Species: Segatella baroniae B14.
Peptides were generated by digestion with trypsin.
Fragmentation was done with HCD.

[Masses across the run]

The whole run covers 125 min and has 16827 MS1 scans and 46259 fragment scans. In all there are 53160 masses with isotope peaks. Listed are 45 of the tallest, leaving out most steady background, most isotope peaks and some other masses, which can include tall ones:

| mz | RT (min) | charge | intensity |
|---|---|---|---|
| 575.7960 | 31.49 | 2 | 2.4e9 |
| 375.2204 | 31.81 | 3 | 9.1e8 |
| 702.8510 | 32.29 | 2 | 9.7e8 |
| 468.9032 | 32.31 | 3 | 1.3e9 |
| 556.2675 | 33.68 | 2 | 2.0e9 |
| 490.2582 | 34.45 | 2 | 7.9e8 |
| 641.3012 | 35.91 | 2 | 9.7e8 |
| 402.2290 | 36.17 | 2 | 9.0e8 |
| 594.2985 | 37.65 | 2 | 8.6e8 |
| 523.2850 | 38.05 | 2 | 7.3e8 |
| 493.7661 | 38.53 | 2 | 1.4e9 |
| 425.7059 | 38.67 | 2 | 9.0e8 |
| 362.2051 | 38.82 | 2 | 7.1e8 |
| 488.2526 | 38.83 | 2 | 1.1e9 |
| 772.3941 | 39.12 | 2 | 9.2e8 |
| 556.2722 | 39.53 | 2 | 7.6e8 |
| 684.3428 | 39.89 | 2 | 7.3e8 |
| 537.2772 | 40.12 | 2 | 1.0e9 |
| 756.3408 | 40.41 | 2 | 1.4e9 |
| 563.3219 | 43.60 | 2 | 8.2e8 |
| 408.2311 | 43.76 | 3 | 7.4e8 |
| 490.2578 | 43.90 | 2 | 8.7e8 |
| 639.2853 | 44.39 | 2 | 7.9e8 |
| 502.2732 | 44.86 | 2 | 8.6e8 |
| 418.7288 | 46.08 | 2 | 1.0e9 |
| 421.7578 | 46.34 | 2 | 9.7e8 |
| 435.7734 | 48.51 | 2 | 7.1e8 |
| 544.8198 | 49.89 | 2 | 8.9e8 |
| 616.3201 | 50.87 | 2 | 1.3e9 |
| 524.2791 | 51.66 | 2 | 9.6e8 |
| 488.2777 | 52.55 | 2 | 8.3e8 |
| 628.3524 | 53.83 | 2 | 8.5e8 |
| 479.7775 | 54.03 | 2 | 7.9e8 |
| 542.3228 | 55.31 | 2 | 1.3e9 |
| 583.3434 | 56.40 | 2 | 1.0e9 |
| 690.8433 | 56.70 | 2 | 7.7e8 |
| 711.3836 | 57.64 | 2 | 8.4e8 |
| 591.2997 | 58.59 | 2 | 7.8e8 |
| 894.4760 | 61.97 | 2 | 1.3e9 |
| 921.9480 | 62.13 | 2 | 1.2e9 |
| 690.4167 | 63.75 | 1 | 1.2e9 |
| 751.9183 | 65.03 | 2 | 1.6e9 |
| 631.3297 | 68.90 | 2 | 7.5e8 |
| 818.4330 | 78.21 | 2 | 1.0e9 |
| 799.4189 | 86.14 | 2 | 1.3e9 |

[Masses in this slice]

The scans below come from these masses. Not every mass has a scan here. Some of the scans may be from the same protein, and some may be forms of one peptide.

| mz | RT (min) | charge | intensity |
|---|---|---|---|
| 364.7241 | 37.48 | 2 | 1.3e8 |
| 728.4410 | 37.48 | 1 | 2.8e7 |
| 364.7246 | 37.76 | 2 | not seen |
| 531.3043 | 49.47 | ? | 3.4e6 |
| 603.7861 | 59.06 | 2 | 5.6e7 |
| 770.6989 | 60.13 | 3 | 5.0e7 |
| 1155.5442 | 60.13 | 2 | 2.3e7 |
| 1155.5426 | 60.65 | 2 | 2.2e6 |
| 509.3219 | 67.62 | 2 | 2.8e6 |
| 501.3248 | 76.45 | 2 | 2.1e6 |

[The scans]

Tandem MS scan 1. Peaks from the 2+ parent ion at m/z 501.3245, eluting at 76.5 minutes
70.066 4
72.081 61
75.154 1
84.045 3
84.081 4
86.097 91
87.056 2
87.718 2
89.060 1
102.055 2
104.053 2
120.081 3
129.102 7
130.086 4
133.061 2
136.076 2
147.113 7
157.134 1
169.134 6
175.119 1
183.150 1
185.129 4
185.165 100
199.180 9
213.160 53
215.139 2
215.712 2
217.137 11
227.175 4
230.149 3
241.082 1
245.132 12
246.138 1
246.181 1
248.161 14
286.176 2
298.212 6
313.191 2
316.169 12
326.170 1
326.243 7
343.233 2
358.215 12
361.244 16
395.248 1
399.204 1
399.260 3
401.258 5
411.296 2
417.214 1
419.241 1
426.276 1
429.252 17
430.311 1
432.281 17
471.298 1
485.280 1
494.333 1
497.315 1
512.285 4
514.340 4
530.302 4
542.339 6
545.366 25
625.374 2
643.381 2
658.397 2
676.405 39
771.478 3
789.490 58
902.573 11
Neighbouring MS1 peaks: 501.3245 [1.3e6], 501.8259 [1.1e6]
Peak identities: 72.081 [imm V] | 84.081 [imm K-17] | 86.097 [imm L/I] | 104.053 [imm M] | 129.102 [y1-18] | 130.086 [y1-17] | 147.113 [y1] | 157.134 [internal LA-28] | 185.129 [internal LA] | 185.165 [a2] | 199.180 [internal LL-28] | 213.160 [b2] | 215.139 [internal LT] | 217.137 [internal LM-28] | 227.175 [internal LL] | 230.149 [y2-18] | 245.132 [internal LM] | 248.161 [y2] | 286.176 [internal ALT] | 298.212 [internal LAL] | 316.169 [internal MLA] | 326.243 [b3] | 343.233 [y3-18] | 358.215 [internal LLM] | 361.244 [y3] | 395.248 [y7(2+)] | 399.260 [internal LALT] | 429.252 [internal LMLA] | 432.281 [y4] | 471.298 [internal LLML] | 545.366 [y5] | 658.397 [y6-18] | 676.405 [y6] | 771.478 [y7-18] | 789.490 [y7] | 902.573 [y8]
Best hit: VLLMLALTK
Confidence: 0.99

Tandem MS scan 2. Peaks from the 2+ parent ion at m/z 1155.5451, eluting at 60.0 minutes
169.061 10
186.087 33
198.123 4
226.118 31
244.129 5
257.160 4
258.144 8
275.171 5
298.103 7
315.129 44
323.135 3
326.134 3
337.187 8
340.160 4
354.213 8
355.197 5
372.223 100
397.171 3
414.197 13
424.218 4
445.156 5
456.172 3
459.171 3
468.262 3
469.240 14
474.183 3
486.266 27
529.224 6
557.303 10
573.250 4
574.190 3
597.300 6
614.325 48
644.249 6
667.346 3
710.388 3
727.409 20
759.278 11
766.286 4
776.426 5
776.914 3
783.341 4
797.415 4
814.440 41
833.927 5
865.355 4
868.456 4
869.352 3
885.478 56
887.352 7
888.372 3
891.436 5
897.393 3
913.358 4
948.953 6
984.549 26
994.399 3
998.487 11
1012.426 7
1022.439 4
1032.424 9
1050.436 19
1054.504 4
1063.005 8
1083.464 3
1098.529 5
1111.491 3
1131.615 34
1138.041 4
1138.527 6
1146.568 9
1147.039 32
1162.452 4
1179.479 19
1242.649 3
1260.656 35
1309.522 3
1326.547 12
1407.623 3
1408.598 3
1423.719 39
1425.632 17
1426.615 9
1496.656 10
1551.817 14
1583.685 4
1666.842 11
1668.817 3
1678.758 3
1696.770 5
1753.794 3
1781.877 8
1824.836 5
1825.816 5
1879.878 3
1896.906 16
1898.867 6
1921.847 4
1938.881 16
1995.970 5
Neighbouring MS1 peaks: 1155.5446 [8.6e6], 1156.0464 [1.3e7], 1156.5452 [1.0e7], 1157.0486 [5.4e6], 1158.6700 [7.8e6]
Peak identities: 169.061 [b2-17] | 186.087 [b2] | 198.123 [internal PQ-28] | 226.118 [internal PQ] | 244.129 [internal DK] | 257.160 [y2-18] | 258.144 [y2-17] | 275.171 [y2] | 298.103 [b3-17] | 315.129 [b3] | 340.160 [internal NPQ] | 354.213 [y3-18] | 355.197 [y3-17] | 372.223 [y3] | 397.171 [b4-17] | 414.197 [b4] | 445.156 [internal VDDD] | 459.171 [internal EVDD] | 469.240 [y4-17] | 474.183 [internal DDDK] | 486.266 [y4] | 529.224 [b5] | 557.303 [y5] | 597.300 [y6-17] | 614.325 [y6] | 644.249 [b6] | 710.388 [y7-17] | 727.409 [y7] | 759.278 [b7] | 783.341 [b14-18(2+)] | 797.415 [y8-17] | 814.440 [y8] | 833.927 [y15(2+)] | 868.456 [y9-17] | 885.478 [y9] | 891.436 [y16(2+)] | 948.953 [y17(2+)] | 984.549 [y10] | 998.487 [y18(2+)] | 1022.439 [a9] | 1032.424 [b9-18] | 1050.436 [b9] | 1063.005 [y19(2+)] | 1098.529 [y20(2+)] | 1131.615 [y11] | 1147.039 [precursor-17(2+)] | 1162.452 [b10-17] | 1179.479 [b10] | 1242.649 [y12-18] | 1260.656 [y12] | 1309.522 [b11-17] | 1326.547 [b11] | 1408.598 [b12-17] | 1423.719 [y13] | 1496.656 [b13] | 1551.817 [y14] | 1583.685 [b14] | 1666.842 [y15] | 1678.758 [b15-18] | 1696.770 [b15] | 1753.794 [b16] | 1781.877 [y16] | 1824.836 [b17] | 1879.878 [y17-17] | 1896.906 [y17] | 1921.847 [b18-17] | 1938.881 [b18] | 1995.970 [y18]
Best hit: NAEVDDDKYEFVASLGANPQK
Confidence: 0.99

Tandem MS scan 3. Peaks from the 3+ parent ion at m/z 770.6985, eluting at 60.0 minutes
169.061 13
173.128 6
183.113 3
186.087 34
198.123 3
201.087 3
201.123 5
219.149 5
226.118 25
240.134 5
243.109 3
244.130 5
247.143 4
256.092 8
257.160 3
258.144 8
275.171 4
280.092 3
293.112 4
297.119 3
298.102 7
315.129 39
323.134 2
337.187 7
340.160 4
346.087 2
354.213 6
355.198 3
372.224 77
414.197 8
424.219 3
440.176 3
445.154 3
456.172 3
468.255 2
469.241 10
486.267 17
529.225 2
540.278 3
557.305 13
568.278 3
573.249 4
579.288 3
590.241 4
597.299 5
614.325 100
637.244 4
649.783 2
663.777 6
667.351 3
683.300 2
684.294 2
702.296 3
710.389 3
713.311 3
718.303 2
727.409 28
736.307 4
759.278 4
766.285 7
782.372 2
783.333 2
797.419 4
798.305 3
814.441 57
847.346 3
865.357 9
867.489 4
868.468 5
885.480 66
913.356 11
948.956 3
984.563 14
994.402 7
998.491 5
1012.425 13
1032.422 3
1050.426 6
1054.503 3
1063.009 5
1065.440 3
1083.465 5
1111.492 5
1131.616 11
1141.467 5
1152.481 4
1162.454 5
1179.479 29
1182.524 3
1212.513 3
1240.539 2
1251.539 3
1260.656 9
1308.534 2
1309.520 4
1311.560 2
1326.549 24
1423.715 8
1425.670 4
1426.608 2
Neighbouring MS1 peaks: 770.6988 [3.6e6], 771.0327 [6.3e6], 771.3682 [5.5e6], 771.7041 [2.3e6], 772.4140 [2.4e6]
The same neutral mass as scan 2, at another charge and at about the same time. The peaks in common include scan 2's y8, y9, y11, y12, y13, y17(2+), y18(2+) and y19(2+).
Peak identities: 169.061 [b2-17] | 173.128 [internal SL-28] | 183.113 [internal SL-18] | 186.087 [b2] | 198.123 [internal PQ-28] | 201.087 [internal AE] | 201.123 [internal SL] | 219.149 [internal FV-28] | 226.118 [internal PQ] | 243.109 [internal GAN] | 244.130 [internal DK] | 247.143 [internal FV] | 257.160 [y2-18] | 258.144 [y2-17] | 275.171 [y2] | 293.112 [internal YE] | 297.119 [b3-18] | 298.102 [b3-17] | 315.129 [b3] | 340.160 [internal NPQ] | 346.087 [internal DDD] | 354.213 [y3-18] | 355.198 [y3-17] | 372.224 [y3] | 414.197 [b4] | 445.154 [internal VDDD] | 468.255 [y4-18] | 469.241 [y4-17] | 486.267 [y4] | 529.225 [b5] | 540.278 [y5-17] | 557.305 [y5] | 568.278 [internal KYEF] | 590.241 [b10(2+)] | 597.299 [y6-17] | 614.325 [y6] | 663.777 [b11(2+)] | 710.389 [y7-17] | 713.311 [b12(2+)] | 727.409 [y7] | 759.278 [b7] | 783.333 [b14-18(2+)] | 797.419 [y8-17] | 814.441 [y8] | 885.480 [y9] | 948.956 [y17(2+)] | 998.491 [y18(2+)] | 1032.422 [b9-18] | 1050.426 [b9] | 1054.503 [y19-17(2+)] | 1063.009 [y19(2+)] | 1131.616 [y11] | 1162.454 [b10-17] | 1179.479 [b10] | 1260.656 [y12] | 1308.534 [b11-18] | 1309.520 [b11-17] | 1326.549 [b11] | 1423.715 [y13]
Best hit: NAEVDDDKYEFVASLGANPQK
Confidence: 0.99

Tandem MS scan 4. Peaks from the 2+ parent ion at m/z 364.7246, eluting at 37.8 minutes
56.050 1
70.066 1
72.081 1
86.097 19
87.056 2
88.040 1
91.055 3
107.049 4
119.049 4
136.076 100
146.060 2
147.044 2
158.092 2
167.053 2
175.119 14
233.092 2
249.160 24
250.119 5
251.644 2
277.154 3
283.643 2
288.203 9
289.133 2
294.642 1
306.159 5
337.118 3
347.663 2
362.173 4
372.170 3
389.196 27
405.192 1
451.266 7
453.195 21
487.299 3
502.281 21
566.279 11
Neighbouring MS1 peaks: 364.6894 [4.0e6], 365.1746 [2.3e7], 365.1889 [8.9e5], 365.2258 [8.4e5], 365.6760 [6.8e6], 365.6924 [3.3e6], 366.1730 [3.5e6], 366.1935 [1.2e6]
Peak identities: 72.081 [imm V] | 86.097 [imm L/I] | 87.056 [imm N] | 158.092 [y1-17] | 175.119 [y1] | 487.299 [y4]
Best hit: AGINVVR
Confidence: 0.90

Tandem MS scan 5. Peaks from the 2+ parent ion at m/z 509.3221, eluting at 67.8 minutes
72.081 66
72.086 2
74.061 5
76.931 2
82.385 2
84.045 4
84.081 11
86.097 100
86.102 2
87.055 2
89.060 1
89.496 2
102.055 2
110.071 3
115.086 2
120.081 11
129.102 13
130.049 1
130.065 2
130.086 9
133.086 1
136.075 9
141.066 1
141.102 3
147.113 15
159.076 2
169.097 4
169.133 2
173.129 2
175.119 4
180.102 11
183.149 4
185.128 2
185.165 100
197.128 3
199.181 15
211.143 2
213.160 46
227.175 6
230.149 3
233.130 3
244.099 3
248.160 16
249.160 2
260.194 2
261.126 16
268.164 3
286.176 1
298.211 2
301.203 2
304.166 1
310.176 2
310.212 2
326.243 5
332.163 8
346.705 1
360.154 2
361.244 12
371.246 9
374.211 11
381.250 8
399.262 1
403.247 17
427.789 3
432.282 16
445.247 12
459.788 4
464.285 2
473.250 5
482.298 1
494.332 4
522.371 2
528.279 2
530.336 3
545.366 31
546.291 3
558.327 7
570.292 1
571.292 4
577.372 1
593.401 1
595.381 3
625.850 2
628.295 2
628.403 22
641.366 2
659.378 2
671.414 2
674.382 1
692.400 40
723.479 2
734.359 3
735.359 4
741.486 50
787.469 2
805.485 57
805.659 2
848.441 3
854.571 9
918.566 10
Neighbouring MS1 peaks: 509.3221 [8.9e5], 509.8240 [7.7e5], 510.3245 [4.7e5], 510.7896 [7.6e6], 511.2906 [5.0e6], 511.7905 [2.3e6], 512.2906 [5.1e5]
Relative to scan 1, this peptide measures about 16.00 Da heavier. The peaks in common include scan 1's b2, b3, y1, y2, y3, y4 and y5. Shifted by that mass, divided by the ion's charge: that scan's y6 to 692.400, y7 to 805.485, y7(2+) to 403.247, y8 to 918.566.
Peak identities: 72.081 [imm V] | 74.061 [imm T] | 84.081 [imm K-17] | 86.097 [imm L/I] | 129.102 [y1-18] | 130.086 [y1-17] | 147.113 [y1] | 185.128 [internal LA] | 185.165 [a2] | 199.181 [internal LL-28] | 213.160 [b2] | 227.175 [internal LL] | 230.149 [y2-18] | 233.130 [internal LM[Oxidation]-28] | 248.160 [y2] | 261.126 [internal LM[Oxidation]] | 268.164 [internal ALT-18] | 286.176 [internal ALT] | 298.211 [internal LAL] | 326.243 [b3] | 332.163 [internal M[Oxidation]LA] | 346.705 [y6(2+)] | 361.244 [y3] | 371.246 [y7-64(2+)] | 374.211 [internal LLM[Oxidation]] | 399.262 [internal LALT] | 403.247 [y7(2+)] | 427.789 [y8-64(2+)] | 432.282 [y4] | 445.247 [internal LM[Oxidation]LA] | 459.788 [y8(2+)] | 545.366 [y5] | 593.401 [b6-64] | 628.403 [y6-64] | 692.400 [y6] | 741.486 [y7-64] | 787.469 [y7-18] | 805.485 [y7] | 854.571 [y8-64] | 918.566 [y8]
Best hit: VLLM[Oxidation]LALTK
Confidence: 0.99

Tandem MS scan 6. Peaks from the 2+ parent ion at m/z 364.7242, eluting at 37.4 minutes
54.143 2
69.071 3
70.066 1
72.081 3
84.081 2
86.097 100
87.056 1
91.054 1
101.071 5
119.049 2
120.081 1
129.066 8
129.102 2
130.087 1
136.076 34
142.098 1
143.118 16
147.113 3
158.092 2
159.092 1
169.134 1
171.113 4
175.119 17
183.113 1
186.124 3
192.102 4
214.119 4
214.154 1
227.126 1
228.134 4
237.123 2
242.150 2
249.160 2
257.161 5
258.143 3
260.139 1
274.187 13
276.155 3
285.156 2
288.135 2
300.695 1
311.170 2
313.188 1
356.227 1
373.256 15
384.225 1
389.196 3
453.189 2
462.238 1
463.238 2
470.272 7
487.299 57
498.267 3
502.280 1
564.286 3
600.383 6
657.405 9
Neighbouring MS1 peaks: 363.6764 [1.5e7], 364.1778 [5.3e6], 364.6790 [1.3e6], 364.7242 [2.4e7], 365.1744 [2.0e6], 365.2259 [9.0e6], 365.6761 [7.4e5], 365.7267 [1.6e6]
Peak identities: 72.081 [imm V] | 86.097 [imm L/I] | 87.056 [imm N] | 101.071 [a2] | 129.066 [b2] | 143.118 [internal GI-28] | 158.092 [y1-17] | 171.113 [internal GI] | 175.119 [y1] | 186.124 [internal NV-28] | 214.119 [internal NV] | 214.154 [a3] | 228.134 [internal IN] | 242.150 [b3] | 257.161 [y2-17] | 274.187 [y2] | 285.156 [internal GIN] | 300.695 [y5(2+)] | 313.188 [internal NVV] | 356.227 [y3-17] | 373.256 [y3] | 384.225 [internal GINV] | 470.272 [y4-17] | 487.299 [y4] | 600.383 [y5] | 657.405 [y6]
Best hit: AGINVVR
Confidence: 0.99

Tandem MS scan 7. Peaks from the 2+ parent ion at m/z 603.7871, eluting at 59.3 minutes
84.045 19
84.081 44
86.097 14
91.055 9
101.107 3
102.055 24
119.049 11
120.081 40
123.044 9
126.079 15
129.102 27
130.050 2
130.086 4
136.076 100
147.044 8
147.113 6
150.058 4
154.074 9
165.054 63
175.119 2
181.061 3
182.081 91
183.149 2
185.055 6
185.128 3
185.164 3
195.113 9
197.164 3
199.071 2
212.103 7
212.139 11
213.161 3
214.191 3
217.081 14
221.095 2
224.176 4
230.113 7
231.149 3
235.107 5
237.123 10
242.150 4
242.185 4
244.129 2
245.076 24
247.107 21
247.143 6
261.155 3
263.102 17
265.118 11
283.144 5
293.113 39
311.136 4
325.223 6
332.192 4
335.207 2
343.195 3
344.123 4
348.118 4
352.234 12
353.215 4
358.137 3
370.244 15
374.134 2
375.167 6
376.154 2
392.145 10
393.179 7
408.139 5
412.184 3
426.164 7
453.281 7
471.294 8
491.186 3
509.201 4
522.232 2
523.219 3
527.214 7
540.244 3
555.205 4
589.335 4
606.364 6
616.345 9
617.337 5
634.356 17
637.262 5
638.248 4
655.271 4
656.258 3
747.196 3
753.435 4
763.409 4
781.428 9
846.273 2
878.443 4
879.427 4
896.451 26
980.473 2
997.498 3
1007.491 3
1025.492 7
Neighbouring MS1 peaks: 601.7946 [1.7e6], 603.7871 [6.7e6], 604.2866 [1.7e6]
Peak identities: 84.045 [imm E-18] | 84.081 [imm K-17] | 86.097 [imm L/I] | 101.107 [a1] | 102.055 [imm E] | 120.081 [imm F] | 136.076 [imm Y] | 182.081 [y1] | 212.103 [internal QT-18] | 214.191 [a2] | 217.081 [internal DE-28] | 224.176 [b2-18] | 230.113 [internal QT] | 235.107 [internal FD-28] | 237.123 [internal TY-28] | 242.150 [internal IQ] | 242.185 [b2] | 245.076 [internal DE] | 247.107 [internal TY-18] | 263.102 [internal FD] | 265.118 [internal TY] | 283.144 [internal YF-28] | 293.113 [y2-18] | 311.136 [internal YF] | 343.195 [internal IQT] | 352.234 [b3-18] | 353.215 [b3-17] | 370.244 [b3] | 374.134 [internal FDE-18] | 375.167 [internal QTY-18] | 392.145 [internal FDE] | 393.179 [internal QTY] | 408.139 [y3-18] | 412.184 [internal TYF] | 426.164 [internal YFD] | 453.281 [b4-18] | 471.294 [b4] | 527.214 [internal TYFD] | 540.244 [internal QTYF] | 555.205 [y4-18] | 606.364 [a5] | 616.345 [b5-18] | 634.356 [b5] | 763.409 [b6-18] | 781.428 [b6] | 878.443 [b7-18] | 879.427 [b7-17] | 896.451 [b7] | 997.498 [a8] | 1007.491 [b8-18] | 1025.492 [b8]
Best hit: KIQTYFDEY
Confidence: 0.99

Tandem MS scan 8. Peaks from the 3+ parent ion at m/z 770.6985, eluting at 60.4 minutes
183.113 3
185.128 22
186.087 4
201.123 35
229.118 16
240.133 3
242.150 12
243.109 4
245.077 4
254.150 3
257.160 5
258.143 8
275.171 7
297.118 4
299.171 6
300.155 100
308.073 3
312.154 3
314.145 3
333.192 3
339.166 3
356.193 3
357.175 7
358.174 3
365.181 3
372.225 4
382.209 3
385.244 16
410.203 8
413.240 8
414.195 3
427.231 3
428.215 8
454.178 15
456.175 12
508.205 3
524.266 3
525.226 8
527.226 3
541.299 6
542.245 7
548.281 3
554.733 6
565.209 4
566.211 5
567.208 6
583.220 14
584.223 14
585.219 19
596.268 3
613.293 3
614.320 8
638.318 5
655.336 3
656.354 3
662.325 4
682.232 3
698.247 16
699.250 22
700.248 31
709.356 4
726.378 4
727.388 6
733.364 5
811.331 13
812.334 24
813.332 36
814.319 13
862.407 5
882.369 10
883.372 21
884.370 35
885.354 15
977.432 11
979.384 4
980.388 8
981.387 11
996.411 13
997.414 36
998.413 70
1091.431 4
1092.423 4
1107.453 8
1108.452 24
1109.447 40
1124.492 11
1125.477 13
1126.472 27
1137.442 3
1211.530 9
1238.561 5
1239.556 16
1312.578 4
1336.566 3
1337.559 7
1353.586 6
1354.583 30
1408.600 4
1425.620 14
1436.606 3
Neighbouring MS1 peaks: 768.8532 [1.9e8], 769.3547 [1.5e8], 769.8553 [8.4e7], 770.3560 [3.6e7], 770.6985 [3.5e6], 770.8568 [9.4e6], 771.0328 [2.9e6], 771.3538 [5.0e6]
Same precursor as scan 3 and at about the same time. Recurring here: scan 3's b2, b4, y2, y3 and y6.
Peak identities: 186.087 [b2] | 257.160 [y2-18] | 258.143 [y2-17] | 275.171 [y2] | 297.118 [b3-18] | 372.225 [y3] | 414.195 [b4] | 614.320 [y6] | 1408.600 [b12-17] | 1425.620 [b12]
Best hit: NAEVDDDKYEFVASLGANPQK
Confidence: 0.90
Probable co-eluting peptide: DLTSFDEANSQWK, 2+, precursor 770.85. Ions: 229.118 [b2] | 333.192 [y2] | 548.281 [y4] | 662.325 [y5] | 733.364 [y6] | 862.407 [y7] | 977.432 [y8] | 1124.492 [y9] | 1211.530 [y10] | 1312.578 [y11]

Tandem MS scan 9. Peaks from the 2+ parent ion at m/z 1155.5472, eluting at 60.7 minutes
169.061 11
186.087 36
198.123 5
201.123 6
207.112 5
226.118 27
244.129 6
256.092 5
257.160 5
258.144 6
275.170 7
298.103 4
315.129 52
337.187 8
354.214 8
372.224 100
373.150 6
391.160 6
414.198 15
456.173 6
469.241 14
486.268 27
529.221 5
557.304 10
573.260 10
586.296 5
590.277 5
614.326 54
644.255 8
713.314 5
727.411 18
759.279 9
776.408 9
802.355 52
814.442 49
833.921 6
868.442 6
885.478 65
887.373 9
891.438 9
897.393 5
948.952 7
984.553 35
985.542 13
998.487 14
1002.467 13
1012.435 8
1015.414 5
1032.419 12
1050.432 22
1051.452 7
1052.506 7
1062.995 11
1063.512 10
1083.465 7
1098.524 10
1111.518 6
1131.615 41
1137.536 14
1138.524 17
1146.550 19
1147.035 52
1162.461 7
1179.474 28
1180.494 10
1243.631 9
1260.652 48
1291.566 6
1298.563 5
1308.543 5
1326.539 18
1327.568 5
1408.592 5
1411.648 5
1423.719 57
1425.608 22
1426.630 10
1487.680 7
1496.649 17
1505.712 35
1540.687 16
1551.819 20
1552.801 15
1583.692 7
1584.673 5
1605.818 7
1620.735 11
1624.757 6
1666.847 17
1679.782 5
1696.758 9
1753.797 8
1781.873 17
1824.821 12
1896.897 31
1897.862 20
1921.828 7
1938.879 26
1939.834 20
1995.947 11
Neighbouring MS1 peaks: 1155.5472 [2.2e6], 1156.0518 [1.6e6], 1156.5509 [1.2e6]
Same precursor as scan 2. The peaks in common include that scan's y16, y16(2+), y17, y17(2+), y18, y18(2+), y19(2+) and y20(2+).
Peak identities: 169.061 [b2-17] | 186.087 [b2] | 198.123 [internal PQ-28] | 201.123 [internal SL] | 226.118 [internal PQ] | 244.129 [internal DK] | 257.160 [y2-18] | 258.144 [y2-17] | 275.170 [y2] | 298.103 [b3-17] | 315.129 [b3] | 354.214 [y3-18] | 372.224 [y3] | 414.198 [b4] | 469.241 [y4-17] | 486.268 [y4] | 529.221 [b5] | 557.304 [y5] | 614.326 [y6] | 644.255 [b6] | 713.314 [b12(2+)] | 727.411 [y7] | 759.279 [b7] | 776.408 [y14(2+)] | 814.442 [y8] | 833.921 [y15(2+)] | 868.442 [y9-17] | 885.478 [y9] | 887.373 [b8] | 891.438 [y16(2+)] | 948.952 [y17(2+)] | 984.553 [y10] | 998.487 [y18(2+)] | 1032.419 [b9-18] | 1050.432 [b9] | 1062.995 [y19(2+)] | 1098.524 [y20(2+)] | 1131.615 [y11] | 1146.550 [precursor-18(2+)] | 1147.035 [precursor-17(2+)] | 1162.461 [b10-17] | 1179.474 [b10] | 1243.631 [y12-17] | 1260.652 [y12] | 1308.543 [b11-18] | 1326.539 [b11] | 1408.592 [b12-17] | 1423.719 [y13] | 1425.608 [b12] | 1496.649 [b13] | 1551.819 [y14] | 1583.692 [b14] | 1666.847 [y15] | 1696.758 [b15] | 1753.797 [b16] | 1781.873 [y16] | 1824.821 [b17] | 1896.897 [y17] | 1921.828 [b18-17] | 1938.879 [b18] | 1995.947 [y18]
Best hit: NAEVDDDKYEFVASLGANPQK
Confidence: 0.99

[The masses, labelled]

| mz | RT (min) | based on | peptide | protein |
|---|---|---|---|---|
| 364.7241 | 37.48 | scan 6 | AGINVVR | Putative L-asparaginase (D8DV97) |
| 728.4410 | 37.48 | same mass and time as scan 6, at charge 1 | AGINVVR | Putative L-asparaginase (D8DV97) |
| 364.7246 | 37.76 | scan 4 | AGINVVR | Putative L-asparaginase (D8DV97) |
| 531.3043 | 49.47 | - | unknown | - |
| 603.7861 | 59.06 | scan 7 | KIQTYFDEY | Putative L-asparaginase (D8DV97) |
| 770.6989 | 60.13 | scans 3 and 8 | NAEVDDDKYEFVASLGANPQK | Putative L-asparaginase (D8DV97) |
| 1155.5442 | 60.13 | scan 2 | NAEVDDDKYEFVASLGANPQK | Putative L-asparaginase (D8DV97) |
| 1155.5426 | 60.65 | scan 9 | NAEVDDDKYEFVASLGANPQK | Putative L-asparaginase (D8DV97) |
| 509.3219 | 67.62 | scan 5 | VLLM[Oxidation]LALTK | Putative L-asparaginase (D8DV97) |
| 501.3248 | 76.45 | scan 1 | VLLMLALTK | Putative L-asparaginase (D8DV97) |

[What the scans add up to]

- Scans 1, 2, 3, 4, 5, 6, 7, 8 and 9: 4 peptides of Putative L-asparaginase (PBR_1713, D8DV97, Segatella baroniae). These scans cover residues 287-293, 305-325, 328-336 and 342-350 of its 350 residues.